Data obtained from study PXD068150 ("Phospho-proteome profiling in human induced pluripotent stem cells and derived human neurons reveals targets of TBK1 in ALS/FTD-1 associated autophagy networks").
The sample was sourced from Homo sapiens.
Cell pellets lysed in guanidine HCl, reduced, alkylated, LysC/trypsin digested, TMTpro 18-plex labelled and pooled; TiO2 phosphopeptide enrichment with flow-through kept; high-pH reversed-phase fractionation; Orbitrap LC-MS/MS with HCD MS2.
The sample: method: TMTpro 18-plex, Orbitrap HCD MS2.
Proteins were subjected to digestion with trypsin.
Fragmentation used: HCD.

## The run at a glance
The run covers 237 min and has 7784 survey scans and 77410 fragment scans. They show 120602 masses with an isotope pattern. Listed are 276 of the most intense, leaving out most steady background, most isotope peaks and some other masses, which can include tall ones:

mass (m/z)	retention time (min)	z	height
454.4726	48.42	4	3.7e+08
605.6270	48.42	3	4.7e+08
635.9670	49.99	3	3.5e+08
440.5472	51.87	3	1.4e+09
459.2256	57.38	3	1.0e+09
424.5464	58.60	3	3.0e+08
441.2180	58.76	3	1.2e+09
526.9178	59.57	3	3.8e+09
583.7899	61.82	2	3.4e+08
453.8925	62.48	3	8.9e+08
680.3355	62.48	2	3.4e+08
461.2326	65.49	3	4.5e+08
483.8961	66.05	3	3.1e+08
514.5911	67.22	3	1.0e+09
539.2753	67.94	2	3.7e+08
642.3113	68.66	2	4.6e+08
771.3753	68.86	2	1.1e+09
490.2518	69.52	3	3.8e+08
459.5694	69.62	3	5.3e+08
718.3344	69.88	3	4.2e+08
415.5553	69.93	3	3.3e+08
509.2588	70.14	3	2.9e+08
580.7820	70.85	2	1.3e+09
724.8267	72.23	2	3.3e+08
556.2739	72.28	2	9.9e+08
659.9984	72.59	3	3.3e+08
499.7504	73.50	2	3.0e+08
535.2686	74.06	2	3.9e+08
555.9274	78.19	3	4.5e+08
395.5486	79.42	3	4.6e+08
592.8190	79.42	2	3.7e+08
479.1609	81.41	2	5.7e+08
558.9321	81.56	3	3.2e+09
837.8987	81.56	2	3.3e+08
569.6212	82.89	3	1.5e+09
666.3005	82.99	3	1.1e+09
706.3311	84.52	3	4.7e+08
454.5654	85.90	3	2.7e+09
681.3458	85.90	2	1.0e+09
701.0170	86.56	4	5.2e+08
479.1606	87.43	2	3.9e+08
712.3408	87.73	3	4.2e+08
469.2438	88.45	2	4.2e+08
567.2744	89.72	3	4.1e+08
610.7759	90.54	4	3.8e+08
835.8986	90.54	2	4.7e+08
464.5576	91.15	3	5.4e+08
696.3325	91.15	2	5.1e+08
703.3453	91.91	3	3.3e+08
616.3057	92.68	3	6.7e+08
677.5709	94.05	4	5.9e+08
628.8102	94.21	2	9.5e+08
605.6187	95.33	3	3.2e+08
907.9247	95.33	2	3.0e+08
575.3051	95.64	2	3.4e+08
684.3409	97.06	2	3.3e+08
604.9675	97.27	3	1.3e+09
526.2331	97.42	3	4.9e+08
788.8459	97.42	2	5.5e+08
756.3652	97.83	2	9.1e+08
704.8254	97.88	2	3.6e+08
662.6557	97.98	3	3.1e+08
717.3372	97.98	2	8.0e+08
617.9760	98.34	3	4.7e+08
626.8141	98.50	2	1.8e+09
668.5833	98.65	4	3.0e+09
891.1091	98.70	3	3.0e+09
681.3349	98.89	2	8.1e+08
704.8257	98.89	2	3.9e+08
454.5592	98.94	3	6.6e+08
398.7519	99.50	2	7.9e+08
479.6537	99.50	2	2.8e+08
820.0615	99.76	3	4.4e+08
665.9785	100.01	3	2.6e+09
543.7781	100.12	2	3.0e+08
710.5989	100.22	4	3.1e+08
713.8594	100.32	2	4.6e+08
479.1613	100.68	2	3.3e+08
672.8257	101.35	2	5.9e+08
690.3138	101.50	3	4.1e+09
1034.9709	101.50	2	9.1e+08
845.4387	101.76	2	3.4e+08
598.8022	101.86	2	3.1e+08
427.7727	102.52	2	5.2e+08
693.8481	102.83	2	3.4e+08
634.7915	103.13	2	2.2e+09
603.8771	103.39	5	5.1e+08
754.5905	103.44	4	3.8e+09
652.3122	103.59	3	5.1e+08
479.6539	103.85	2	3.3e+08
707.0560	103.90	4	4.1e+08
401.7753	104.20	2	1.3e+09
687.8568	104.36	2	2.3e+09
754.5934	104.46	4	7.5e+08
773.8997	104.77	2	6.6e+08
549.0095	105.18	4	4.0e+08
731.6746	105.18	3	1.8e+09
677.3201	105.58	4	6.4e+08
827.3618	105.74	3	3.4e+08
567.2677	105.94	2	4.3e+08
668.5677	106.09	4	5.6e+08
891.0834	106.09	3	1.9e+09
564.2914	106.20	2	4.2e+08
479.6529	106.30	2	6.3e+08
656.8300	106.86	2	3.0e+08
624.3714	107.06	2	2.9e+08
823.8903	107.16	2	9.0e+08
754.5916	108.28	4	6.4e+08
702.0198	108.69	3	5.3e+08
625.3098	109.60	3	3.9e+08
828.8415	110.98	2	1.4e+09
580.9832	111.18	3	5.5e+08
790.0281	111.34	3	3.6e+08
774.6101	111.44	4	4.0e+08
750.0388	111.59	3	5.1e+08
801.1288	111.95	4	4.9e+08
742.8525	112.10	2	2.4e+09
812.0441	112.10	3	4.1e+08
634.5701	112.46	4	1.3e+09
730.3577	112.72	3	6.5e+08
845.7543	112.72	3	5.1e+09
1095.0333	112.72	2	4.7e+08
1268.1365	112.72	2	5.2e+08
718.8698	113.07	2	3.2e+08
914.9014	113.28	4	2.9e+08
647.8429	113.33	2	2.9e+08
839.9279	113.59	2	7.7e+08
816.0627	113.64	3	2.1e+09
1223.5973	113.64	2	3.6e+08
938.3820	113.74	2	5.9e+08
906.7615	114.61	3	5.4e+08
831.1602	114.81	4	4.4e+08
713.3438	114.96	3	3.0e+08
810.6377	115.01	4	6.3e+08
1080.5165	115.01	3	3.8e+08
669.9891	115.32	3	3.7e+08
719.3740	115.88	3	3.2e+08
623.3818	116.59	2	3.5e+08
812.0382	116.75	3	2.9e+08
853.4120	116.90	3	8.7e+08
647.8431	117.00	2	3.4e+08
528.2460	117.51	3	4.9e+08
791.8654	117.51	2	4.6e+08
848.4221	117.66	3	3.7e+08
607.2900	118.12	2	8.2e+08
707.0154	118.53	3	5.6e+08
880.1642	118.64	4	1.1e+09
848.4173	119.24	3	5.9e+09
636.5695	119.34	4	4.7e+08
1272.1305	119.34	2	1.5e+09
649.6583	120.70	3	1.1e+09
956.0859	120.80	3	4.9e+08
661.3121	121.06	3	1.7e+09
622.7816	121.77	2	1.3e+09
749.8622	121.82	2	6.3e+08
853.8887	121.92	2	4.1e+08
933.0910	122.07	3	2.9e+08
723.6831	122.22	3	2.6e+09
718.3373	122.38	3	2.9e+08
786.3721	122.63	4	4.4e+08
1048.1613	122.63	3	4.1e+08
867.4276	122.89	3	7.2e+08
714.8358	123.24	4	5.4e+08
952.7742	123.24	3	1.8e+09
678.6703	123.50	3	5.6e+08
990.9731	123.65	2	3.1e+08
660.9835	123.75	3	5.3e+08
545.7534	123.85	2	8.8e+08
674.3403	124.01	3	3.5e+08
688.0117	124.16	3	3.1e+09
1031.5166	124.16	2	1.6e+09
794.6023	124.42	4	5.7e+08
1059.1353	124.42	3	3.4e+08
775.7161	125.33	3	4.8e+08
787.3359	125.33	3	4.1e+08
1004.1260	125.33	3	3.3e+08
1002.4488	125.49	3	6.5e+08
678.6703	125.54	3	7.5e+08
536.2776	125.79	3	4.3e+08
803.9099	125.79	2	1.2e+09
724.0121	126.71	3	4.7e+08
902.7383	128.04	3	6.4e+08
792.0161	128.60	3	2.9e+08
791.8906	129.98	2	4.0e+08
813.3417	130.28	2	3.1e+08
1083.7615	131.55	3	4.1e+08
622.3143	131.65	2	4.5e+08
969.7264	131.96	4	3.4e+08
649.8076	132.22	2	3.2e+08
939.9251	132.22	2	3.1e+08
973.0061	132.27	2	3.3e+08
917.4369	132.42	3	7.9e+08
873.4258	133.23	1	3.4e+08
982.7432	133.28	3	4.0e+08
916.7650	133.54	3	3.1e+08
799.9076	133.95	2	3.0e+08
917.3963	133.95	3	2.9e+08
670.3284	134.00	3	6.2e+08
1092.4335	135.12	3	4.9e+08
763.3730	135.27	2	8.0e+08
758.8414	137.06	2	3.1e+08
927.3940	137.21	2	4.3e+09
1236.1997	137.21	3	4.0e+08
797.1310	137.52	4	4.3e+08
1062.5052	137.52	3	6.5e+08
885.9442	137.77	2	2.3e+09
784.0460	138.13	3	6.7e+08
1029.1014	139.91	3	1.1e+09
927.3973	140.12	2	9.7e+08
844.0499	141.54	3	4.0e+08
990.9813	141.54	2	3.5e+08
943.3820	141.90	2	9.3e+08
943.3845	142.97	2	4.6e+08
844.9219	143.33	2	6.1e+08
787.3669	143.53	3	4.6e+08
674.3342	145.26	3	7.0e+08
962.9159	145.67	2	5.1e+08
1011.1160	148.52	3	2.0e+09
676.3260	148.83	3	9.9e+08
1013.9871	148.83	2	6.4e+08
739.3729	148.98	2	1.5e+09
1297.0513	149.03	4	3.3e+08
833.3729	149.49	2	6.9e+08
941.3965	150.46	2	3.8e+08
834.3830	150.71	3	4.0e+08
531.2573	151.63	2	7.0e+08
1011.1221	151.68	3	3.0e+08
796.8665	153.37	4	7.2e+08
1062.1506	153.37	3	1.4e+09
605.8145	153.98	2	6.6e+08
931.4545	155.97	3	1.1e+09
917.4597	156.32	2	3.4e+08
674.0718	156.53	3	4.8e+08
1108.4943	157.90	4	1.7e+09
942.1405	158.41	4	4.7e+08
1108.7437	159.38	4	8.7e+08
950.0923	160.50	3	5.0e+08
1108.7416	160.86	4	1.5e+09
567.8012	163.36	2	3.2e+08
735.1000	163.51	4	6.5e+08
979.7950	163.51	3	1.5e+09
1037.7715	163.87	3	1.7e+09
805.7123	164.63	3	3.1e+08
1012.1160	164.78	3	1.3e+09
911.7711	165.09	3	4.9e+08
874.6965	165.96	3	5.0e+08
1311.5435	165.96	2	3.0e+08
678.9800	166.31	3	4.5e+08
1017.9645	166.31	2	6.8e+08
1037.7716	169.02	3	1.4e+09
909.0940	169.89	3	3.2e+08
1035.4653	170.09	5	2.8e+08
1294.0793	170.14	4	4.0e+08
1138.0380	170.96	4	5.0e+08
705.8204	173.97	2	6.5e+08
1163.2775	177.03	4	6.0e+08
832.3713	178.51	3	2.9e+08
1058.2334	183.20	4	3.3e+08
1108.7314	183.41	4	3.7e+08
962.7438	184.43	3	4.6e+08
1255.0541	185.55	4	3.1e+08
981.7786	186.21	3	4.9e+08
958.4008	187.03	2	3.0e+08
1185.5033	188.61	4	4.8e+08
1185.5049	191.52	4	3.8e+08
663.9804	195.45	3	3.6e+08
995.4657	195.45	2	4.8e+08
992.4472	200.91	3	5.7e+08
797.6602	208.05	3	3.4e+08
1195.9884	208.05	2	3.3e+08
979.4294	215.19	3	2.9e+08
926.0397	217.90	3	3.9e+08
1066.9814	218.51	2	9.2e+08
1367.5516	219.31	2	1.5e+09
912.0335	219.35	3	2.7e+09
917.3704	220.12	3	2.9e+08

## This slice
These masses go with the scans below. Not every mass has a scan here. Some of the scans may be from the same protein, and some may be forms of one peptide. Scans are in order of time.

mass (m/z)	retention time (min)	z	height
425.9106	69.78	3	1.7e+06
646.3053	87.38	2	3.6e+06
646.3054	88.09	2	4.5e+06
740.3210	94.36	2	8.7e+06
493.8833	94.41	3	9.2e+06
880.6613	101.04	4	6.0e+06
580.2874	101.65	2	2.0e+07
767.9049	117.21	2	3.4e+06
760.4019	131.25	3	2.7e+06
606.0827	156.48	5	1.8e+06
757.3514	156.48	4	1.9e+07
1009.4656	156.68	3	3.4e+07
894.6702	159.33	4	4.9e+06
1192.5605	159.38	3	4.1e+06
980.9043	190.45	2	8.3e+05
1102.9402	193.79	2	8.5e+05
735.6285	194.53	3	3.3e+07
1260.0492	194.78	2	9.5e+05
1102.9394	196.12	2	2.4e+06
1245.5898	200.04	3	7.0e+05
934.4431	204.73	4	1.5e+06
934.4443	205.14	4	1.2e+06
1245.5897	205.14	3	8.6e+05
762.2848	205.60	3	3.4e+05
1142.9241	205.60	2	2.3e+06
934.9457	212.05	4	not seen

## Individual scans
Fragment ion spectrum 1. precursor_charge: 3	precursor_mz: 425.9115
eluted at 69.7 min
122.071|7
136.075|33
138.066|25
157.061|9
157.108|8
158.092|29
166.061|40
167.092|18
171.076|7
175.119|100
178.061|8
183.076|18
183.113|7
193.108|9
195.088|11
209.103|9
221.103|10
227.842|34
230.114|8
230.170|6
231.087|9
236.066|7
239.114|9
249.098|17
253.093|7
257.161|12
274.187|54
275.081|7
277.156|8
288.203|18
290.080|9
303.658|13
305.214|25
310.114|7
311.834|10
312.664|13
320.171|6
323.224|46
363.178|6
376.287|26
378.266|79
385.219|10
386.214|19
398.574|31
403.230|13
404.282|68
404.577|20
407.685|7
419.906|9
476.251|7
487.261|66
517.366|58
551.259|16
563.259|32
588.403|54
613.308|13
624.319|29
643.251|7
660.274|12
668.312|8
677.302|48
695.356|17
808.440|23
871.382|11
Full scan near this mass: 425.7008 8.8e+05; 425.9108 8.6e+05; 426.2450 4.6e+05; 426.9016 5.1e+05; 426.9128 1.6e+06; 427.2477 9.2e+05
Shortlist: {"[+304.2071]-VIAHTQM[+15.9949]R": "98%"}
Source protein: Large ribosomal subunit protein uL3 (RPL3, P39023)
Matched peaks: y1-18 157.108 | y1-17 158.092 | y1 175.119 | whole tag 305.214 | a1 376.287 | y3-64 386.214 | b1 404.282 | parent-64^3 404.577 | parent-18^3 419.906 | y4-64 487.261 | b2 517.366 | y4 551.259 | b3 588.403 | y5-64 624.319 | y6-64 695.356 | y7-64 808.440

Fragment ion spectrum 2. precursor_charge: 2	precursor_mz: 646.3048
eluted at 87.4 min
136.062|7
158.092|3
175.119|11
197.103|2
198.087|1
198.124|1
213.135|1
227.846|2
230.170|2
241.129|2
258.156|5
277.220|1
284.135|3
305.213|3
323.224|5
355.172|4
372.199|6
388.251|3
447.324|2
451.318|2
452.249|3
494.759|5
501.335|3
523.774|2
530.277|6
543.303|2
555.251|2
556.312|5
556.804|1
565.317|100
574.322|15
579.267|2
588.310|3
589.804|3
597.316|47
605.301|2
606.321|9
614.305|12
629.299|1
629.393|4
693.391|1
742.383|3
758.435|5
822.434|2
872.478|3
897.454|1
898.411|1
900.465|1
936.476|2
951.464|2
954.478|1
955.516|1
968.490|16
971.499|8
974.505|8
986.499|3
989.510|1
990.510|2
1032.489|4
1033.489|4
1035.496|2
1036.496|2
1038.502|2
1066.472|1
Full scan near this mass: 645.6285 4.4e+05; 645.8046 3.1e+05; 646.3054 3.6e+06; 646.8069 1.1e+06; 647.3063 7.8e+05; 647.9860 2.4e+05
Shortlist: {"[+304.2071]-M[+15.9949]LQENT[+79.9663]R": "99%"}
Source protein: Isoform 16 of Transcription initiation factor TFIID subunit 1 (TAF1, P21675-16) (or a close relative)
Matched peaks: y1-17 158.092 | y1 175.119 | y2-98 258.156 | whole tag 305.213 | y3-98 372.199 | b1 452.249 | b2-64 501.335 | parent-98^2 597.316 | parent-64^2 614.305 | y5-98 629.299 | b3-64 629.393 | b3 693.391 | y6-98 742.383 | b4-64 758.435 | b4 822.434 | b5-64 872.478 | b5 936.476

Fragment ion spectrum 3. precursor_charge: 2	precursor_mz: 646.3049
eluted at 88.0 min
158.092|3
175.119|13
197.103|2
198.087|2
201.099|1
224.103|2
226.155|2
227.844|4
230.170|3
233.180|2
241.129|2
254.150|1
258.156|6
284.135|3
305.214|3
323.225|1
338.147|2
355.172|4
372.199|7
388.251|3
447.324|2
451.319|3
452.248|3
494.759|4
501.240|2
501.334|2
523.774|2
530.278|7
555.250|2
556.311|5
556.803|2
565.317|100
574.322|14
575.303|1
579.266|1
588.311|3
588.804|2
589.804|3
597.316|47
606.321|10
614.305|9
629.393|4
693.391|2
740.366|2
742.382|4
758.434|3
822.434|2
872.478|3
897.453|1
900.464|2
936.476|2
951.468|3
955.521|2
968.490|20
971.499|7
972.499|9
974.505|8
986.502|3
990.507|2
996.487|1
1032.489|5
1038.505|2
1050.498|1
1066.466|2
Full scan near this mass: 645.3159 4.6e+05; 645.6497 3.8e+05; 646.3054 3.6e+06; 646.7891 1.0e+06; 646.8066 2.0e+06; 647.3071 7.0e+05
Same precursor as scan 2. Shared peaks include that scan's b1, b3, b4, b5 and y1.
Shortlist: {"[+304.2071]-M[+15.9949]LQENT[+79.9663]R": "99%"}
Source protein: Isoform 16 of Transcription initiation factor TFIID subunit 1 (TAF1, P21675-16) (or a close relative)
Matched peaks: y1-17 158.092 | y1 175.119 | y2-98 258.156 | whole tag 305.214 | y3-98 372.199 | b1 452.248 | y4-98 501.240 | b2-64 501.334 | parent-98^2 597.316 | parent-64^2 614.305 | b3-64 629.393 | b3 693.391 | y6-98 742.382 | b4-64 758.434 | b4 822.434 | b5-64 872.478 | b5 936.476

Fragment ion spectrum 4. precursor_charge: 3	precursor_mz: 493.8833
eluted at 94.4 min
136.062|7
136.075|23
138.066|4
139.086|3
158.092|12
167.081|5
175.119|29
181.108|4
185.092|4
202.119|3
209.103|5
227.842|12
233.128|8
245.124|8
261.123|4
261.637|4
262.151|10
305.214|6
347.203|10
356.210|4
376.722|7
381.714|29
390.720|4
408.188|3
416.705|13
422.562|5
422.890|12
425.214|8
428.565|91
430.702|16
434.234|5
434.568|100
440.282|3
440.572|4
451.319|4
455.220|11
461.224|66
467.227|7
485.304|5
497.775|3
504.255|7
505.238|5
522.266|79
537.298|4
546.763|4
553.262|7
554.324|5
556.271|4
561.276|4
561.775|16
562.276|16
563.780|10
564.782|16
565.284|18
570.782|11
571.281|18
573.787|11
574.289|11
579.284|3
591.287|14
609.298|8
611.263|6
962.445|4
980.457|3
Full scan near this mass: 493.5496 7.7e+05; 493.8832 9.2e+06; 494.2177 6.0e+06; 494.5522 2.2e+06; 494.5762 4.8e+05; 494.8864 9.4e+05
Shortlist: {"[+304.2071]-YS[+79.9663]RS[+79.9663]PYSR": "99%"}
Source protein: Serine/arginine-rich splicing factor 8 (SRSF8, Q9BRL6)
Matched peaks: Imm-Y 136.075 | y1-17 158.092 | y1 175.119 | y2-17 245.124 | y4^2 261.637 | y2 262.151 | whole tag 305.214 | b3-98^2 347.203 | y3-17 408.188 | y3 425.214 | b4-98^2 430.702 | a1 440.282 | parent-98^3 461.224 | y4-18 504.255 | y4-17 505.238 | y4 522.266 | b2-98 537.298 | y5-98 591.287

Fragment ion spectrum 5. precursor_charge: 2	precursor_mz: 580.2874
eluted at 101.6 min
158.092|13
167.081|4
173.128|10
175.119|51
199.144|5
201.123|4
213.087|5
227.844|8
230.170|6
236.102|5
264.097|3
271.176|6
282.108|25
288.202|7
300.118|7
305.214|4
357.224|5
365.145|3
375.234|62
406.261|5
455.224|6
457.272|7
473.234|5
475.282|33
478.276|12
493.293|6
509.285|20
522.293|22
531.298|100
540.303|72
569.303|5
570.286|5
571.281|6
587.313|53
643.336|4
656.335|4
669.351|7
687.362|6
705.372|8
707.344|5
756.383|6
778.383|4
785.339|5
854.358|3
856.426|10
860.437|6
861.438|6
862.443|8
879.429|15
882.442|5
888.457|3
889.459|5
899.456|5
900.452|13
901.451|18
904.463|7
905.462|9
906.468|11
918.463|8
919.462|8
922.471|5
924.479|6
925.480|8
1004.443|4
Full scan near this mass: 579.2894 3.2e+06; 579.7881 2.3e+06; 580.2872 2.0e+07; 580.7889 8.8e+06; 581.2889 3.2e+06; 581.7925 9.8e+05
Shortlist: {"[+304.2071]-TS[+79.9663]PDSLR": "95%"}
Source protein: Serine/arginine-rich splicing factor 8 (SRSF8, Q9BRL6) (or a close relative)
Matched peaks: y1-17 158.092 | int. SL-28 173.128 | y1 175.119 | int. SL 201.123 | int. PD 213.087 | y2-17 271.176 | int. PDS-18 282.108 | y2 288.202 | int. PDS 300.118 | whole tag 305.214 | y3-18 357.224 | y3 375.234 | b1 406.261 | y4-17 473.234 | b2-98 475.282 | parent-98^2 531.298 | y5-18 569.303 | y5-17 570.286 | parent-18^2 571.281 | y5 587.313 | y6-98 656.335 | b4-98 687.362 | b4 785.339 | b5-18 854.358

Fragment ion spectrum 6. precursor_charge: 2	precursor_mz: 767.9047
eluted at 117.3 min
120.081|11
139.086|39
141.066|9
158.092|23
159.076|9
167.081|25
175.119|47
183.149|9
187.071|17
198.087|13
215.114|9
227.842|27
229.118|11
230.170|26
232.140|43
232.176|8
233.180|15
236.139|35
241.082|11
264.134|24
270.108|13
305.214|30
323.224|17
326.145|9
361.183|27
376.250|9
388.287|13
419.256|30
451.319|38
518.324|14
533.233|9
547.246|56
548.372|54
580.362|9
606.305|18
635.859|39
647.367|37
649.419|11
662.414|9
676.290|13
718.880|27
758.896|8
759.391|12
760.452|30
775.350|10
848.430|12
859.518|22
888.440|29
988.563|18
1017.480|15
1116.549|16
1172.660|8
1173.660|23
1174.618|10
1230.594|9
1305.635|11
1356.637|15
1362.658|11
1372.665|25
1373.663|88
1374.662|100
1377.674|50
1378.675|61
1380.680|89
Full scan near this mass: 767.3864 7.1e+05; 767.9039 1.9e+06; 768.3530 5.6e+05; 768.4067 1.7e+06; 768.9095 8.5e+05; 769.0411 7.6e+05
Shortlist: {"[+304.2071]-NVELVEGEEGR": "99%"}
Source protein: Hexokinase-2 (HK2, P52789)
Matched peaks: y1-17 158.092 | y1 175.119 | y2-17 215.114 | y2 232.140 | whole tag 305.214 | y3 361.183 | b1 419.256 | b2 518.324 | y5 547.246 | b3 647.367 | y6 676.290 | parent-18^2 758.896 | parent-17^2 759.391 | b4 760.452 | y7 775.350 | b5 859.518 | y8 888.440 | b6 988.563 | y9 1017.480 | y10 1116.549 | b8 1174.618

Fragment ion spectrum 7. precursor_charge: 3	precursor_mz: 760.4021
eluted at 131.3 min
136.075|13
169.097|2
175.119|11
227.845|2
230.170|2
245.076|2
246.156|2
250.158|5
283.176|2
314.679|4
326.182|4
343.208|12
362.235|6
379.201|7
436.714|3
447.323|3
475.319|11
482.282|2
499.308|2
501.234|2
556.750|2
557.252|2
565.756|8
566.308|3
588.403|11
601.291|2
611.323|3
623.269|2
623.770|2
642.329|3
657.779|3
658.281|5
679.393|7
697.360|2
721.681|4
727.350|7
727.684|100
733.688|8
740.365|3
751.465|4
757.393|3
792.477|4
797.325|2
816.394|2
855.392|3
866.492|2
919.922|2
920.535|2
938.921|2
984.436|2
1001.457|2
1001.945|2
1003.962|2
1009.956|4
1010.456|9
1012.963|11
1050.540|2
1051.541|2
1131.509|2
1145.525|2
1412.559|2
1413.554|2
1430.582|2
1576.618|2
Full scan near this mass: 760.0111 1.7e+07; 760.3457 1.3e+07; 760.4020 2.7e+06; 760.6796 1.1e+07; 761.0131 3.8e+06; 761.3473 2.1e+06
Shortlist: {"[+304.2071]-SSSLIQLTSQNSSPNQQR": "90%"}
Source protein: Cleavage and polyadenylation specificity factor subunit 4 (CPSF4, O95639)
Matched peaks: y1 175.119 | b3 566.308 | y5 642.329 | b4 679.393 | b5 792.477 | y7 816.394 | b6 920.535 | y10 1145.525

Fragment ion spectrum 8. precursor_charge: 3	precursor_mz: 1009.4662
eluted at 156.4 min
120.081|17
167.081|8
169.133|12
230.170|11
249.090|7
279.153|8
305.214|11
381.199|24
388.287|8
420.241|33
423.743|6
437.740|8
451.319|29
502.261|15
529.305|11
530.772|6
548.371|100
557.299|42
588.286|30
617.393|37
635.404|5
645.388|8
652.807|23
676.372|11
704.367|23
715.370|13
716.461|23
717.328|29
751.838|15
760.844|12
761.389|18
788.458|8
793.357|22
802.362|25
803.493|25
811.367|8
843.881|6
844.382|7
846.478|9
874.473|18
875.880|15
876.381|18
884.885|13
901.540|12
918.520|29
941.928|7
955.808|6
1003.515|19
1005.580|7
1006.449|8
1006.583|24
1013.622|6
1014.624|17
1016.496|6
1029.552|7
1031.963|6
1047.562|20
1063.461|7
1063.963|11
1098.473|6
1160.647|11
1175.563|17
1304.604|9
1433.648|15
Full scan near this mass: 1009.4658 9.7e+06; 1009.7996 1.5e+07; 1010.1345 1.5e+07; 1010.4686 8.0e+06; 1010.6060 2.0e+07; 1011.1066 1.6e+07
Shortlist: {"[+304.2071]-DHFGLEGDEESTM[+15.9949]LEDSVS[+79.9663]PK[+304.2071]": "99%"}
Source protein: Talin-1 (TLN1, Q9Y490)
Matched peaks: Imm-F 120.081 | int. TM[+15.9949] 249.090 | b2^2 279.153 | whole tag 305.214 | b4^2 381.199 | b1 420.241 | b5^2 437.740 | y1 451.319 | b6^2 502.261 | a2 529.305 | b7^2 530.772 | y2 548.371 | b2 557.299 | b8^2 588.286 | y3-98 617.393 | b9^2 652.807 | a3 676.372 | b3 704.367 | y3 715.370 | y4-98 716.461 | b10^2 717.328 | b11-18^2 751.838 | b11^2 760.844 | b4 761.389 | b12-18^2 802.362 | y5-98 803.493 | b12^2 811.367 | a5 846.478 | b5 874.473 | b13-18^2 875.880 | b13-18^2 13C 876.381 | b13^2 884.885 | y6-98 918.520 | b6 1003.515 | y6 1016.496 | y7-98 1047.562 | b16^2 1063.461 | b16^2 13C 1063.963 | y8-98 1160.647 | b8 1175.563 | b9 1304.604 | b10 1433.648

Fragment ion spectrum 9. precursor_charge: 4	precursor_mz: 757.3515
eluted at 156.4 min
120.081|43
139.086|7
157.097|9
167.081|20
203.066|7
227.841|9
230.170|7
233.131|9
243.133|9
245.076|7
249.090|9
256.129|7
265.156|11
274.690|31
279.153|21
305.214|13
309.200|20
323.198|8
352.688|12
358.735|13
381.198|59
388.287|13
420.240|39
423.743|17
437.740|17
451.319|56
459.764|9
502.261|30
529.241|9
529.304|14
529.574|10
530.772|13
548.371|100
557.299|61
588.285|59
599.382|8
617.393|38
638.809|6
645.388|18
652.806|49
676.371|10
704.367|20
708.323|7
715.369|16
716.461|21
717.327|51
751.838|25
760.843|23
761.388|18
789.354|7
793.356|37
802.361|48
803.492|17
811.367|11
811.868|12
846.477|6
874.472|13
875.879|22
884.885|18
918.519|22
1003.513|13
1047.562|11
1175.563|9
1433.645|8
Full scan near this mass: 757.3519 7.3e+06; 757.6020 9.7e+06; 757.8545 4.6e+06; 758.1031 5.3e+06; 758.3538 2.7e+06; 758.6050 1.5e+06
Same neutral mass as scan 8, in a different charge state and at about the same time. Shared peaks include that scan's b10, b10^2, b11^2, b12^2, b13^2, y1, y2 and y3.
Shortlist: {"[+304.2071]-DHFGLEGDEESTM[+15.9949]LEDSVS[+79.9663]PK[+304.2071]": "99%"}
Source protein: Talin-1 (TLN1, Q9Y490)
Matched peaks: Imm-F 120.081 | int. DS 203.066 | int. LE 243.133 | int. DE 245.076 | int. TM[+15.9949] 249.090 | y2^2 274.690 | b2^2 279.153 | whole tag 305.214 | y3-98^2 309.200 | b3^2 352.688 | y4-98^2 358.735 | b4^2 381.198 | b1 420.240 | b5^2 437.740 | y1 451.319 | y6-98^2 459.764 | b6^2 502.261 | a2 529.304 | b7^2 530.772 | y2 548.371 | b2 557.299 | b8^2 588.285 | y3-98 617.393 | b9^2 652.806 | a3 676.371 | b3 704.367 | b10-18^2 708.323 | y3 715.369 | y4-98 716.461 | b10^2 717.327 | b11-18^2 751.838 | b11^2 760.843 | b4 761.388 | b12-18^2 802.361 | y5-98 803.492 | b12^2 811.367 | b12^2 13C 811.868 | a5 846.477 | b5 874.472 | b13-18^2 875.879 | b13^2 884.885 | y6-98 918.519 | b6 1003.513 | y7-98 1047.562 | b8 1175.563 | b10 1433.645

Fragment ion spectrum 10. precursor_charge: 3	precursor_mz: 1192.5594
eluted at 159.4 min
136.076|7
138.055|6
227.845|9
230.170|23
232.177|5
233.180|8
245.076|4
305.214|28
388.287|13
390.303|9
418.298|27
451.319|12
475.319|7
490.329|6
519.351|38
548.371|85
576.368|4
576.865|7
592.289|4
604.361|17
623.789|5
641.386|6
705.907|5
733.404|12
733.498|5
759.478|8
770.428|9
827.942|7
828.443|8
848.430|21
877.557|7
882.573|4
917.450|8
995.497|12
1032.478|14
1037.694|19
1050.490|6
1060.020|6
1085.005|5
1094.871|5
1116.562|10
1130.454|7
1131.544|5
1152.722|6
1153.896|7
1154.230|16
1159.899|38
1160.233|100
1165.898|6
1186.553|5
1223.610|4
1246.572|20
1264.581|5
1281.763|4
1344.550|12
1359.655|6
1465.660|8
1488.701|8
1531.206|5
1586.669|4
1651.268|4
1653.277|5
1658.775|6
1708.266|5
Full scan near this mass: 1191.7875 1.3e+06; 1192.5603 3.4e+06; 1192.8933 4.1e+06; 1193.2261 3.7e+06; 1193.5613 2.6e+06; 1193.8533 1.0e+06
Shortlist: {"[+304.2071]-LGEEDS[+79.9663]DVDIEGYDDEEEDGK[+304.2071]PK[+304.2071]": "99%"}
Source protein: Isoform 16 of Transcription initiation factor TFIID subunit 1 (TAF1, P21675-16)
Matched peaks: Imm-Y 136.076 | int. ED 245.076 | whole tag 305.214 | a1 390.303 | b1 418.298 | y1 451.319 | b2 475.319 | int. GK[+304.2071] 490.329 | y4^2 519.351 | y2 548.371 | a3 576.368 | y5^2 576.865 | b3 604.361 | y6^2 641.386 | y7^2 705.907 | b4 733.404 | y8^2 770.428 | y9^2 827.942 | y9^2 13C 828.443 | b5 848.430 | b6-98 917.450 | y12^2 995.497 | b7-98 1032.478 | y4 1037.694 | y13^2 1060.020 | y14^2 1116.562 | b7 1130.454 | b8-98 1131.544 | y5 1152.722 | parent-98^3 1159.899 | parent-98^3 13C 1160.233 | parent-18^3 1186.553 | y16^2 1223.610 | b9-98 1246.572 | y6 1281.763 | b9 1344.550 | b10-98 1359.655 | b21-98^2 1465.660 | b11-98 1488.701 | b11 1586.669

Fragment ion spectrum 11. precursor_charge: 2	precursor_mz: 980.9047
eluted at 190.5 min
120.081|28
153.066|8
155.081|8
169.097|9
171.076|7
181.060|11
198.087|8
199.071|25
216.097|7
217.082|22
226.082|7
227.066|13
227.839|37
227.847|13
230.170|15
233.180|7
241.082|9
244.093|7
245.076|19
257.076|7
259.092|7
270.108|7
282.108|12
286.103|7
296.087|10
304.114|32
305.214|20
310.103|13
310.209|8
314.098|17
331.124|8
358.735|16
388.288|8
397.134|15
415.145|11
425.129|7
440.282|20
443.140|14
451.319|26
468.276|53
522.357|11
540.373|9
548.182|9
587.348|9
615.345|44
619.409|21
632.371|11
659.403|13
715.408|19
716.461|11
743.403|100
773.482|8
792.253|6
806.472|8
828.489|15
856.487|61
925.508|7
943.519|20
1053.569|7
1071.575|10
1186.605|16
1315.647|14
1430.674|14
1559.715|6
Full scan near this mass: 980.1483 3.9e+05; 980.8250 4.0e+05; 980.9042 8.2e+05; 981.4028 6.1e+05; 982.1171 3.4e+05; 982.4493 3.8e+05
Shortlist: {"[+304.2071]-YFQISQDEDESES[+79.9663]": "90%", "[+304.2071]-YFQISQDEDES[+79.9663]ES": "10%"}
Too few site-determining ions to place the modification firmly.
Source protein: Ribosomal protein eL22-like (RPL22L1, Q6P5R6)
Matched peaks, taking the likeliest candidate: Imm-F 120.081 | int. SQ-18 198.087 | int. SQ 216.097 | y2-98 217.082 | int. DE-18 227.066 | int. QD 244.093 | int. DE 245.076 | y3-98 304.114 | whole tag 305.214 | int. SQD 331.124 | a1 440.282 | b1 468.276 | y5-98 548.182 | a2 587.348 | b2 615.345 | a3 715.408 | b3 743.403 | y7-98 792.253 | a4 828.489 | b4 856.487 | b5-18 925.508 | b5 943.519 | b6-18 1053.569 | b6 1071.575 | b7 1186.605 | b8 1315.647 | b9 1430.674 | b10 1559.715

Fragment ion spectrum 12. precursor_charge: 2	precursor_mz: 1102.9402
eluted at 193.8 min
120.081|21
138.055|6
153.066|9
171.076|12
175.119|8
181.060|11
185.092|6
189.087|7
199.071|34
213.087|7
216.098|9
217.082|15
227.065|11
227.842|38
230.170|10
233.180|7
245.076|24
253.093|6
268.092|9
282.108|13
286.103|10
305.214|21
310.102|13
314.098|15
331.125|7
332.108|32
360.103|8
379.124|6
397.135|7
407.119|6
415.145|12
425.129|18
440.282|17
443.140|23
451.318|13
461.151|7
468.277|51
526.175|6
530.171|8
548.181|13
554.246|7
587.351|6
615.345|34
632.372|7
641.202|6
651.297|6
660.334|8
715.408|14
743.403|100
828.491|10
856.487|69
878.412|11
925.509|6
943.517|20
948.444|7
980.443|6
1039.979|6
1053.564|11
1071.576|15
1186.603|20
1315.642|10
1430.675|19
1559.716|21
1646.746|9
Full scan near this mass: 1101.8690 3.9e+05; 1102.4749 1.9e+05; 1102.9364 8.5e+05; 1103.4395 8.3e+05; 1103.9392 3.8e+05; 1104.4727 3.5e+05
Compared with scan 11, this peptide measures about 244.07 Da heavier. Shared peaks include that scan's b3, b4, b5, b6, b7, b8, b9 and b10.
Shortlist: {"[+304.2071]-YFQISQDEDESES[+79.9663]ED": "99%"}
Source protein: Ribosomal protein eL22-like (RPL22L1, Q6P5R6)
Matched peaks: Imm-F 120.081 | int. ES-28 189.087 | int. ES-18 199.071 | int. SQ 216.098 | int. ES 217.082 | y2-18 245.076 | whole tag 305.214 | int. SQD 331.125 | y3-98 332.108 | int. DED 360.103 | a1 440.282 | y4-98 461.151 | b1 468.277 | y5-98 548.181 | a2 587.351 | b2 615.345 | a3 715.408 | b3 743.403 | a4 828.491 | b4 856.487 | b5-18 925.509 | b5 943.517 | b6-18 1053.564 | b6 1071.576 | b7 1186.603 | b8 1315.642 | b9 1430.675 | b10 1559.716 | b11 1646.746

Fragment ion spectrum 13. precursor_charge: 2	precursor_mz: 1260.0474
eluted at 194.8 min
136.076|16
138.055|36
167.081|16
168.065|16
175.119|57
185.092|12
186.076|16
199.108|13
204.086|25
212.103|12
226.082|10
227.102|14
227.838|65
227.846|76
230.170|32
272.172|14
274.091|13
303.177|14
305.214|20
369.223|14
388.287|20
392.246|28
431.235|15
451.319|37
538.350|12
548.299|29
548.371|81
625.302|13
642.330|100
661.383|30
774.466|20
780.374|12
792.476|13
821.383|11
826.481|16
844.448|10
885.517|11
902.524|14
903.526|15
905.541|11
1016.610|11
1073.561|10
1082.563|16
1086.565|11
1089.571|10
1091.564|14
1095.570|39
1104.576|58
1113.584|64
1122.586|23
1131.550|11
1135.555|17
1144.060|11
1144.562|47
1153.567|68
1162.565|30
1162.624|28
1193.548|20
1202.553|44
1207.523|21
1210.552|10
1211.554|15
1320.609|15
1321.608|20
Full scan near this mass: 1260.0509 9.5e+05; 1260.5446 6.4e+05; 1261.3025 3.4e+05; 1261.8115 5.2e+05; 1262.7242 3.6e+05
Shortlist: {"[+304.2071]-SSS[+79.9663]LIQLTS[+79.9663]QNSS[+79.9663]PNQQR": "35%", "[+304.2071]-SS[+79.9663]SLIQLTS[+79.9663]QNSS[+79.9663]PNQQR": "15%", "[+304.2071]-SSS[+79.9663]LIQLTSQNS[+79.9663]S[+79.9663]PNQQR": "15%", "[+304.2071]-SS[+79.9663]SLIQLTSQNS[+79.9663]S[+79.9663]PNQQR": "10%", "another sequence or form": "25%"}
Too few site-determining ions to place the modification firmly.
Source protein: Cleavage and polyadenylation specificity factor subunit 4 (CPSF4, O95639), if the peptide is right
Matched peaks, taking the likeliest candidate: y1 175.119 | y2 303.177 | whole tag 305.214 | b1 392.246 | y3 431.235 | b3-98 548.299 | y5-17 625.302 | y5 642.330 | b4-98 661.383 | b5-98 774.466 | b6-98 902.524 | b6-98 13C 903.526 | b7-18 1095.570 | b7 1113.584

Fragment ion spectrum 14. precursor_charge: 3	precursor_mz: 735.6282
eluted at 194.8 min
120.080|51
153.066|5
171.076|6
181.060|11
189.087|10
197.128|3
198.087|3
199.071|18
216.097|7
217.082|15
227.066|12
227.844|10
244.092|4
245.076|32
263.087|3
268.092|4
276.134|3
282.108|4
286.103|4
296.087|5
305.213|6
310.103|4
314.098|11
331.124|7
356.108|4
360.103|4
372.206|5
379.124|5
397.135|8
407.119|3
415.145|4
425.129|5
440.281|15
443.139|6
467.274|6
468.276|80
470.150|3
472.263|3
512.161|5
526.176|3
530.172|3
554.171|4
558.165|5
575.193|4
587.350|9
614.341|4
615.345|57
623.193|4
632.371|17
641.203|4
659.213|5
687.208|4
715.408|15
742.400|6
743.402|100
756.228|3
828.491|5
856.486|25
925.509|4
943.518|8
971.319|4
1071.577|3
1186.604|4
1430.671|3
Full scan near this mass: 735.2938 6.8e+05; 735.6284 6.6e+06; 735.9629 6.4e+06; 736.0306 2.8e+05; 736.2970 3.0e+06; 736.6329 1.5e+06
Same neutral mass as scan 12, at another charge. A modification may sit on another residue here, which would move the fragments between the two sites. Recurring here: that scan's b1, b2, b3, b4, b5, b6, b7 and b9.
Shortlist: {"[+304.2071]-YFQISQDEDES[+79.9663]ESED": "60%", "[+304.2071]-YFQISQDEDESES[+79.9663]ED": "35%"}
Too few site-determining ions to place the modification firmly.
Source protein: Ribosomal protein eL22-like (RPL22L1, Q6P5R6)
Matched peaks, taking the likeliest candidate: Imm-F 120.080 | int. ES-28 189.087 | int. SQ-18 198.087 | int. ES-18 199.071 | int. SQ 216.097 | int. ES 217.082 | int. QD 244.092 | y2-18 245.076 | y2 263.087 | int. FQ 276.134 | whole tag 305.213 | int. SQD 331.124 | int. DED 360.103 | a1 440.281 | b1 468.276 | a2 587.350 | b2 615.345 | a3 715.408 | b3 743.402 | a4 828.491 | b4 856.486 | b5-18 925.509 | b5 943.518 | b6 1071.577 | b7 1186.604 | b9 1430.671

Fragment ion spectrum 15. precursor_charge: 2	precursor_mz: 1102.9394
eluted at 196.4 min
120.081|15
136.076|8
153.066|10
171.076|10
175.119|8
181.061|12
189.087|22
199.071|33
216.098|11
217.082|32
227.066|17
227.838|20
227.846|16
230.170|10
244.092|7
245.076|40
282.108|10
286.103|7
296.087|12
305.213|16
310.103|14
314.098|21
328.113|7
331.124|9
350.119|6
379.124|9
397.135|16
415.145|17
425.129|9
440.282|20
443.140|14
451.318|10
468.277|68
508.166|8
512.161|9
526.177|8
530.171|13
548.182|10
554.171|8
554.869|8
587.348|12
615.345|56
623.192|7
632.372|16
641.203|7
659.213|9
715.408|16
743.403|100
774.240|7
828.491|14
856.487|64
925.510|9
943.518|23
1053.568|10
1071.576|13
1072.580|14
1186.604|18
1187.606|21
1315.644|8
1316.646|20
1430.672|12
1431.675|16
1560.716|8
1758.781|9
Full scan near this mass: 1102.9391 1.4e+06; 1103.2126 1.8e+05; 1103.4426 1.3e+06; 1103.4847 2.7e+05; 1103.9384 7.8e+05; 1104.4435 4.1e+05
The same precursor as scan 12, but 3 min later. A modification may sit on another residue here, which would move the fragments between the two sites. Recurring here: scan 12's b2, b3, b4, b5, b6, b7, b8 and b9.
Shortlist: {"[+304.2071]-YFQISQDEDES[+79.9663]ESED": "90%", "[+304.2071]-YFQISQDEDESES[+79.9663]ED": "5%"}
Too few site-determining ions to place the modification firmly.
Source protein: Ribosomal protein eL22-like (RPL22L1, Q6P5R6)
Matched peaks, taking the likeliest candidate: Imm-F 120.081 | Imm-Y 136.076 | int. ES-28 189.087 | int. ES-18 199.071 | int. SQ 216.098 | int. ES 217.082 | int. QD 244.092 | y2-18 245.076 | whole tag 305.213 | int. SQD 331.124 | y3 350.119 | a1 440.282 | b1 468.277 | y5-98 548.182 | a2 587.348 | b2 615.345 | a3 715.408 | b3 743.403 | a4 828.491 | b4 856.487 | b5-18 925.510 | b5 943.518 | b6-18 1053.568 | b6 1071.576 | b6 13C 1072.580 | b7 1186.604 | b7 13C 1187.606 | b8 1315.644 | b9 1430.672 | b9 13C 1431.675

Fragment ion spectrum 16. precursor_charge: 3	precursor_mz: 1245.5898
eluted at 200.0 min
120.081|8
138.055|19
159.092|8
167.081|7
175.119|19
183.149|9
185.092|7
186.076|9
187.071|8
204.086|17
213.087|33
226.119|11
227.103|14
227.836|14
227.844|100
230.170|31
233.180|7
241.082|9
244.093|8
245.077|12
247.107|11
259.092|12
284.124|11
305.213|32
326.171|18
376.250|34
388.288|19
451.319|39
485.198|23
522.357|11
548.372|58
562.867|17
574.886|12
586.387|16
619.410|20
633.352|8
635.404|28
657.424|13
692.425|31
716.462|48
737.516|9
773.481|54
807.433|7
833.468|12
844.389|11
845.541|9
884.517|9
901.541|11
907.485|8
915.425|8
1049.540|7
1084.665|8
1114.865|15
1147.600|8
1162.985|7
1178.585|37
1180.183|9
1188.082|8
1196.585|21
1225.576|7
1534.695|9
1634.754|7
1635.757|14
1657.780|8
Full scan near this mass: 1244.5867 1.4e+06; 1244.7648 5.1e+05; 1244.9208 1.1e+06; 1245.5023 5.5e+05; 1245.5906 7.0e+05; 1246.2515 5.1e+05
Shortlist: {"[+304.2071]-AEQSISEEPGWEEEEEELM[+15.9949]GIS[+79.9663]PISPK[+304.2071]": "90%"}
Source protein: BSD domain-containing protein 1 (BSDC1, Q9NW68)
Matched peaks: Imm-W 159.092 | int. EPG 284.124 | whole tag 305.213 | b1 376.250 | y1 451.319 | y2 548.372 | b3 633.352 | y3 635.404 | b5 833.468 | y5 845.541 | b7 1049.540 | y8-98 1084.665 | b8 1178.585

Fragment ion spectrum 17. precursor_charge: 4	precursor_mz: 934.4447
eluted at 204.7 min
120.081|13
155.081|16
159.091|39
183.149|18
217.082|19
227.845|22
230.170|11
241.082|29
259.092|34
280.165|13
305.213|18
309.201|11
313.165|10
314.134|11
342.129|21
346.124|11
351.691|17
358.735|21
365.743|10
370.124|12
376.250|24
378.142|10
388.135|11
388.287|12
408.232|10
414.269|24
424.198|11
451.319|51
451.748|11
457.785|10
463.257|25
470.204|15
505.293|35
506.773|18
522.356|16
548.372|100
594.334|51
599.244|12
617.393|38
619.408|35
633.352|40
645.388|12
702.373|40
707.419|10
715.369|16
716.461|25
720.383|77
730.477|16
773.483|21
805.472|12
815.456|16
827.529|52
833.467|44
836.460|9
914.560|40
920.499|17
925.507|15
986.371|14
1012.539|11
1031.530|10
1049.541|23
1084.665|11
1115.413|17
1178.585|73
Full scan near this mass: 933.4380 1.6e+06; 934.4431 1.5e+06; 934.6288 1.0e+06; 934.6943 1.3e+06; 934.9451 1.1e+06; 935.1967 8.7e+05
The same neutral mass as scan 16, in a different charge state, but 5 min later. A modification may sit on another residue here, which would move the fragments between the two sites. Recurring here: that scan's b1, b3, b5, b7, b8, y1 and y2.
Shortlist: {"[+304.2071]-AEQSISEEPGWEEEEEELM[+15.9949]GISPIS[+79.9663]PK[+304.2071]": "98%"}
Source protein: BSD domain-containing protein 1 (BSDC1, Q9NW68)
Matched peaks: int. PG 155.081 | Imm-W 159.091 | int. SE 217.082 | int. EE-18 241.082 | int. EE 259.092 | whole tag 305.213 | y3-98^2 309.201 | int. SEE 346.124 | y4-98^2 365.743 | int. EEE-18 370.124 | b1 376.250 | int. PIS[+79.9663] 378.142 | int. EEE 388.135 | y5-98^2 414.269 | y1 451.319 | y6-98^2 457.785 | y5^2 463.257 | int. EPGW 470.204 | b2 505.293 | y6^2 506.773 | y2 548.372 | int. PGWEE 599.244 | y3-98 617.393 | b3 633.352 | b4-18 702.373 | y3 715.369 | b4 720.383 | y4-98 730.477 | a5 805.472 | b5-18 815.456 | y5-98 827.529 | b5 833.467 | y6-98 914.560 | b6 920.499 | y5 925.507 | y6 1012.539 | b7-18 1031.530 | b7 1049.541 | y8-98 1084.665 | b8 1178.585

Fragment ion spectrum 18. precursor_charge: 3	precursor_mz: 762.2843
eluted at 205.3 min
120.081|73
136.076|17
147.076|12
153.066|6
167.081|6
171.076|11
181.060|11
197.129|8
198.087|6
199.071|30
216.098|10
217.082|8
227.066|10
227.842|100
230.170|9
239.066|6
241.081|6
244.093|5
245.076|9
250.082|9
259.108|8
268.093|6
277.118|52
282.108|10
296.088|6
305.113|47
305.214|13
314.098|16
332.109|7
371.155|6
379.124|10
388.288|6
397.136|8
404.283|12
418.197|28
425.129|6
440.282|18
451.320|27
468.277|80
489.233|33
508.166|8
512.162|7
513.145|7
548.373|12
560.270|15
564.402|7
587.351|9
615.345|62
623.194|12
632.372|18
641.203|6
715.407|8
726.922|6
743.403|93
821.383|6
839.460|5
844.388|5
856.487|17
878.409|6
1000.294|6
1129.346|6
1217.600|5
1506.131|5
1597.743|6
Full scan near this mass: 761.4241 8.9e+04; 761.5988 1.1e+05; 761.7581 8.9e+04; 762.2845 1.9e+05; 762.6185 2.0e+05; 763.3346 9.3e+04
Shortlist: {"[+304.2071]-YFQIS[+79.9663]QDEDESES[+79.9663]ED": "45%", "[+304.2071]-YFQIS[+79.9663]QDEDES[+79.9663]ESED": "25%", "[+304.2071]-YFQISQDEDES[+79.9663]ES[+79.9663]ED": "15%"}
Too few site-determining ions to place the modification firmly.
Source protein: Ribosomal protein eL22-like (RPL22L1, Q6P5R6)
Matched peaks, taking the likeliest candidate: Imm-F 120.081 | Imm-Y 136.076 | y2-18 245.076 | whole tag 305.214 | y3-98 332.109 | a1 440.282 | b1 468.277 | a2 587.351 | b2 615.345 | a3 715.407 | b3 743.403 | b4-17 839.460 | b4 856.487

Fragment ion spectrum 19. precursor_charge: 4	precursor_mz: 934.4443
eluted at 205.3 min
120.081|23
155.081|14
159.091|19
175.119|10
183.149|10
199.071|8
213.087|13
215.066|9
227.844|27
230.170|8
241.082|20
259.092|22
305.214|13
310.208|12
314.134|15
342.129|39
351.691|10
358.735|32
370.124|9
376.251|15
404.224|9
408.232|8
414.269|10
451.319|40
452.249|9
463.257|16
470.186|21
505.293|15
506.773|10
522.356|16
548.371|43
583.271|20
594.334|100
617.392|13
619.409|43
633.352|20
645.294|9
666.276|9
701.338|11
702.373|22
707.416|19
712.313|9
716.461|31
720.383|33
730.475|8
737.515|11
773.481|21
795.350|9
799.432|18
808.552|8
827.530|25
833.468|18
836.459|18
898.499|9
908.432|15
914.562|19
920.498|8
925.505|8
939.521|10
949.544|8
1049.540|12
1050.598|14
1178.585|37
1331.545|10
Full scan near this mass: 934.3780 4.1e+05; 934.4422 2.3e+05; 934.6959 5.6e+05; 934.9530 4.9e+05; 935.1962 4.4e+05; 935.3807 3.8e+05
Same neutral mass as scan 16, in a different charge state, but 5 min later. A modification may sit on another residue here, which would move the fragments between the two sites. The peaks in common include that scan's b1, b3, b5, b7, b8, y1 and y2.
Shortlist: {"[+304.2071]-AEQSISEEPGWEEEEEELM[+15.9949]GISPIS[+79.9663]PK[+304.2071]": "98%"}
Source protein: BSD domain-containing protein 1 (BSDC1, Q9NW68)
Matched peaks: Imm-W 159.091 | whole tag 305.214 | b1 376.251 | y5-98^2 414.269 | y1 451.319 | y5^2 463.257 | b2 505.293 | y6^2 506.773 | y2 548.371 | y3-98 617.392 | b3 633.352 | b4-18 702.373 | b4 720.383 | y4-98 730.475 | y5-98 827.530 | b5 833.468 | y6-98 914.562 | b6 920.498 | y5 925.505 | b7 1049.540 | b8 1178.585

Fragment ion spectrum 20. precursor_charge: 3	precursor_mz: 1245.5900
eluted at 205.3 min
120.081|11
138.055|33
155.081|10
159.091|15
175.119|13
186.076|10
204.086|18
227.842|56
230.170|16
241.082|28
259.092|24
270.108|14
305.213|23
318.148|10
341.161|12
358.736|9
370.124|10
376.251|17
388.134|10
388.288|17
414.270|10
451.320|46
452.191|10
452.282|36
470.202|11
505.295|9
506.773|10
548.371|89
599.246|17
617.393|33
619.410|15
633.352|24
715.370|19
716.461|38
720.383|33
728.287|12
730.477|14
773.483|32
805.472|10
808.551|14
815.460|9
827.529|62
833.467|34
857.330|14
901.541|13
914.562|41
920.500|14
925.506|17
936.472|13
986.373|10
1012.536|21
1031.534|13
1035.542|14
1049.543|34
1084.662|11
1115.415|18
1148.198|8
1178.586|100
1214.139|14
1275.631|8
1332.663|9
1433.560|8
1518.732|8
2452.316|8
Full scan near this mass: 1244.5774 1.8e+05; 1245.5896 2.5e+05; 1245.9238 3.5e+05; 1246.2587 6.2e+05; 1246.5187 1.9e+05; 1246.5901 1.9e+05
Same neutral mass as scan 19, in a different charge state and at about the same time. Shared peaks include that scan's b5, b6, b7, b8, y1, y2, y5 and y6^2.
Shortlist: {"[+304.2071]-AEQSISEEPGWEEEEEELM[+15.9949]GISPIS[+79.9663]PK[+304.2071]": "99%"}
Source protein: BSD domain-containing protein 1 (BSDC1, Q9NW68)
Matched peaks: int. PG 155.081 | Imm-W 159.091 | int. EE-18 241.082 | int. EE 259.092 | whole tag 305.213 | int. LM[+15.9949]G 318.148 | int. PGW 341.161 | int. EEE-18 370.124 | b1 376.251 | int. EEE 388.134 | y5-98^2 414.270 | y1 451.320 | int. EPGW 470.202 | b2 505.295 | y6^2 506.773 | y2 548.371 | int. PGWEE 599.246 | y3-98 617.393 | b3 633.352 | y3 715.370 | b4 720.383 | int. PGWEEE 728.287 | y4-98 730.477 | a5 805.472 | b5-18 815.460 | y5-98 827.529 | b5 833.467 | y6-98 914.562 | b6 920.500 | y5 925.506 | y6 1012.536 | b7-18 1031.534 | b7 1049.543 | y8-98 1084.662 | b8 1178.586 | b9 1275.631 | b10 1332.663 | b11 1518.732

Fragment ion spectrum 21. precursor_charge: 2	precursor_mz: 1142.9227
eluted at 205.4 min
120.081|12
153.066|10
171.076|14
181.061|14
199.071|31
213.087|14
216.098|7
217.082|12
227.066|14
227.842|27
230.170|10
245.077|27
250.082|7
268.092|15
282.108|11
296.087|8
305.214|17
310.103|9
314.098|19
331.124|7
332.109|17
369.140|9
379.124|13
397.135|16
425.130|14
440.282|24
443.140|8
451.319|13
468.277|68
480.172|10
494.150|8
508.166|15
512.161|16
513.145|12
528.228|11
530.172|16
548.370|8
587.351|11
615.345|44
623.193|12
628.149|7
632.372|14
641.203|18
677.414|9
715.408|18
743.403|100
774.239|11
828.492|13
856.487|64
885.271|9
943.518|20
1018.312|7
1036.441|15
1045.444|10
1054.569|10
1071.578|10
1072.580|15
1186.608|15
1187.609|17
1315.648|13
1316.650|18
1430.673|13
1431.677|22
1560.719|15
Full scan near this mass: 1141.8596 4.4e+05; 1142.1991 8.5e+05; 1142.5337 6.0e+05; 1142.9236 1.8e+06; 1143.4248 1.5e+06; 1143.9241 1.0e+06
Compared with scan 12, the neutral mass is about 79.97 Da heavier. Shared peaks include scan 12's b2, b3, b4, b5, b6, b7, b8 and b9.
Shortlist: {"[+304.2071]-YFQISQDEDES[+79.9663]ES[+79.9663]ED": "99%"}
Source protein: Ribosomal protein eL22-like (RPL22L1, Q6P5R6)
Matched peaks: Imm-F 120.081 | int. SQ 216.098 | y2-18 245.077 | whole tag 305.214 | int. SQD 331.124 | y3-98 332.109 | a1 440.282 | b1 468.277 | a2 587.351 | b2 615.345 | y5-98 628.149 | a3 715.408 | b3 743.403 | a4 828.492 | b4 856.487 | b5 943.518 | b6 1071.578 | b7 1186.608 | b7 13C 1187.609 | b8 1315.648 | b8 13C 1316.650 | b9 1430.673 | b9 13C 1431.677

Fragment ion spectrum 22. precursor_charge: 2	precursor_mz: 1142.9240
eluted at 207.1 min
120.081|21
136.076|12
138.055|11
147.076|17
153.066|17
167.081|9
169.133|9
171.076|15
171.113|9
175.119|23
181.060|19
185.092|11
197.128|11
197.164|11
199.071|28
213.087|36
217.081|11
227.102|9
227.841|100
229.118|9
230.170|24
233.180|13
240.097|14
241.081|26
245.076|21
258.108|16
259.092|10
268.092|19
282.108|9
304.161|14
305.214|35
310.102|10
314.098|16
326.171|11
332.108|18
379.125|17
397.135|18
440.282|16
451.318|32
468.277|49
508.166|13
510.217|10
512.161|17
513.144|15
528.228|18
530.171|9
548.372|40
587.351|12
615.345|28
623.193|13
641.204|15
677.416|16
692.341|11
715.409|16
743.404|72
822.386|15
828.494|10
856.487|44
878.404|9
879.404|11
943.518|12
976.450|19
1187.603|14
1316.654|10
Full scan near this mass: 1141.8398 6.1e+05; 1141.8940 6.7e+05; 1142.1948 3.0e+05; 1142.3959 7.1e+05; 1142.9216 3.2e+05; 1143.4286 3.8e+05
The same precursor as scan 21, but 2 min later. Recurring here: that scan's b1, b2, b3, b4 and b5.
Shortlist: {"[+304.2071]-YFQISQDEDES[+79.9663]ES[+79.9663]ED": "85%", "[+304.2071]-YFQIS[+79.9663]QDEDESES[+79.9663]ED": "5%"}
Too few site-determining ions to place the modification firmly.
Source protein: Ribosomal protein eL22-like (RPL22L1, Q6P5R6)
Matched peaks, taking the likeliest candidate: Imm-F 120.081 | Imm-Y 136.076 | y2-18 245.076 | whole tag 305.214 | y3-98 332.108 | a1 440.282 | b1 468.277 | a2 587.351 | b2 615.345 | a3 715.409 | b3 743.404 | a4 828.494 | b4 856.487 | b5 943.518

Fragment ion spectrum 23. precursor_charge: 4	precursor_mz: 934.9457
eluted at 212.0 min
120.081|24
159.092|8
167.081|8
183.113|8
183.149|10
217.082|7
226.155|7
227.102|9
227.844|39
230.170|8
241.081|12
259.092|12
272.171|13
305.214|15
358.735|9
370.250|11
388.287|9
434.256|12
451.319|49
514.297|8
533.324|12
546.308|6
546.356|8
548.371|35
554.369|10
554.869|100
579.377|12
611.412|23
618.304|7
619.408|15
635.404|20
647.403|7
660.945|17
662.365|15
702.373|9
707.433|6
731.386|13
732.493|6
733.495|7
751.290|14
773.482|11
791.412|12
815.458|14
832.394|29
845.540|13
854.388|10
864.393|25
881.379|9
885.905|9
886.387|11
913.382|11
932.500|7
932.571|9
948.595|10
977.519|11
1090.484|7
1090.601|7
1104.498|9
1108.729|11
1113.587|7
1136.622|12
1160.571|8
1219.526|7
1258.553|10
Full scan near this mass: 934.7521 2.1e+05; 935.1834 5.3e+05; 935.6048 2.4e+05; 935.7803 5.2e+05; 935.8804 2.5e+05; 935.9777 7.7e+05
Shortlist: {"[+304.2071]-AEQS[+79.9663]ISEEPGWEEEEEELM[+15.9949]GISPISPK[+304.2071] as its M+2 isotope": "65%", "[+304.2071]-AEQSIS[+79.9663]EEPGWEEEEEELM[+15.9949]GISPISPK[+304.2071] as its M+2 isotope": "20%", "[+304.2071]-AEQS[+79.9663]ISEEPGW[+15.9949]EEEEEELMGISPISPK[+304.2071] as its M+2 isotope": "5%", "another sequence or form": "10%"}
Too few site-determining ions to place the modification firmly.
Source protein: BSD domain-containing protein 1 (BSDC1, Q9NW68)
Matched peaks, taking the likeliest candidate: Imm-W 159.092 | whole tag 305.214 | y1 451.319 | y2 548.371 | y3 635.404 | b4-98 702.373 | b5-98 815.458 | y5 845.540 | y6 932.571 | b8-98 1160.571 | b8 1258.553

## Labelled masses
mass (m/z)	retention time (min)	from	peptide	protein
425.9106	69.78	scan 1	[+304.2071]-VIAHTQM[+15.9949]R	RPL3
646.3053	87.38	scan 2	[+304.2071]-M[+15.9949]LQENT[+79.9663]R	TAF1 (or a close relative)
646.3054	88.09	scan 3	[+304.2071]-M[+15.9949]LQENT[+79.9663]R	TAF1 (or a close relative)
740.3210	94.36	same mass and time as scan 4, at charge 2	[+304.2071]-YS[+79.9663]RS[+79.9663]PYSR	SRSF8
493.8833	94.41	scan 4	[+304.2071]-YS[+79.9663]RS[+79.9663]PYSR	SRSF8
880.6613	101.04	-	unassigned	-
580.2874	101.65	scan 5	[+304.2071]-TS[+79.9663]PDSLR	SRSF8 (or a close relative)
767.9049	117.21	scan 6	[+304.2071]-NVELVEGEEGR	HK2
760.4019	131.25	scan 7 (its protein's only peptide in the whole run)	[+304.2071]-SSSLIQLTSQNSSPNQQR	CPSF4 (rests on one peptide)
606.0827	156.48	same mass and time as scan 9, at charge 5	[+304.2071]-DHFGLEGDEESTM[+15.9949]LEDSVS[+79.9663]PK[+304.2071]	TLN1
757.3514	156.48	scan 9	[+304.2071]-DHFGLEGDEESTM[+15.9949]LEDSVS[+79.9663]PK[+304.2071]	TLN1
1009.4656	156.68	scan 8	[+304.2071]-DHFGLEGDEESTM[+15.9949]LEDSVS[+79.9663]PK[+304.2071]	TLN1
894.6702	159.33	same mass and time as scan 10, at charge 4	[+304.2071]-LGEEDS[+79.9663]DVDIEGYDDEEEDGK[+304.2071]PK[+304.2071]	TAF1
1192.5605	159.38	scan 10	[+304.2071]-LGEEDS[+79.9663]DVDIEGYDDEEEDGK[+304.2071]PK[+304.2071]	TAF1
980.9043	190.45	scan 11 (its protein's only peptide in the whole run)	[+304.2071]-YFQISQDEDESES[+79.9663] (site uncertain)	RPL22L1 (rests on one peptide)
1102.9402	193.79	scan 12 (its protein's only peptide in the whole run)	[+304.2071]-YFQISQDEDESES[+79.9663]ED	RPL22L1 (rests on one peptide)
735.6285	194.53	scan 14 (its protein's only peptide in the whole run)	[+304.2071]-YFQISQDEDES[+79.9663]ESED (site uncertain)	RPL22L1 (rests on one peptide)
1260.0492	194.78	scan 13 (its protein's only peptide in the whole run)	[+304.2071]-SSS[+79.9663]LIQLTS[+79.9663]QNSS[+79.9663]PNQQR (only a guess)	CPSF4, if the peptide is right (rests on one peptide)
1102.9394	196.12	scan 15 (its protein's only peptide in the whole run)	[+304.2071]-YFQISQDEDES[+79.9663]ESED (site uncertain)	RPL22L1 (rests on one peptide)
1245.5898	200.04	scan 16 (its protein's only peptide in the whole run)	[+304.2071]-AEQSISEEPGWEEEEEELM[+15.9949]GIS[+79.9663]PISPK[+304.2071]	BSDC1 (rests on one peptide)
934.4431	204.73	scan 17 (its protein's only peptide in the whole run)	[+304.2071]-AEQSISEEPGWEEEEEELM[+15.9949]GISPIS[+79.9663]PK[+304.2071]	BSDC1 (rests on one peptide)
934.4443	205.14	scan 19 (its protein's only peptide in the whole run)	[+304.2071]-AEQSISEEPGWEEEEEELM[+15.9949]GISPIS[+79.9663]PK[+304.2071]	BSDC1 (rests on one peptide)
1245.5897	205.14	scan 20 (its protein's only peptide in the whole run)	[+304.2071]-AEQSISEEPGWEEEEEELM[+15.9949]GISPIS[+79.9663]PK[+304.2071]	BSDC1 (rests on one peptide)
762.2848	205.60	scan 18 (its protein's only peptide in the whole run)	[+304.2071]-YFQIS[+79.9663]QDEDESES[+79.9663]ED (site uncertain)	RPL22L1 (rests on one peptide)
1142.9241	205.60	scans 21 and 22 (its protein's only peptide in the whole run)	[+304.2071]-YFQISQDEDES[+79.9663]ES[+79.9663]ED	RPL22L1 (rests on one peptide)
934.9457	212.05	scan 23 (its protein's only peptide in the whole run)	[+304.2071]-AEQS[+79.9663]ISEEPGWEEEEEELM[+15.9949]GISPISPK[+304.2071] as its M+2 isotope (site uncertain)	BSDC1 (rests on one peptide)

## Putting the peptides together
- Scans 2, 3 and 10: 2 peptides of Isoform 16 of Transcription initiation factor TFIID subunit 1 (TAF1, P21675-16). These scans cover residues 1713-1735 and 1816-1822 of its 1853 residues. 1 of the peptides could also come from a close relative.
- Scans 4 and 5: 2 peptides of Serine/arginine-rich splicing factor 8 (SRSF8, Q9BRL6). These scans cover residues 25-31 and 155-162 of its 282 residues. 1 of the peptides could also come from a close relative.
- Scans 11, 12, 14, 15, 18, 21 and 22: 2 peptides of Ribosomal protein eL22-like (RPL22L1, Q6P5R6). These scans cover residues 108-122 of its 122 residues.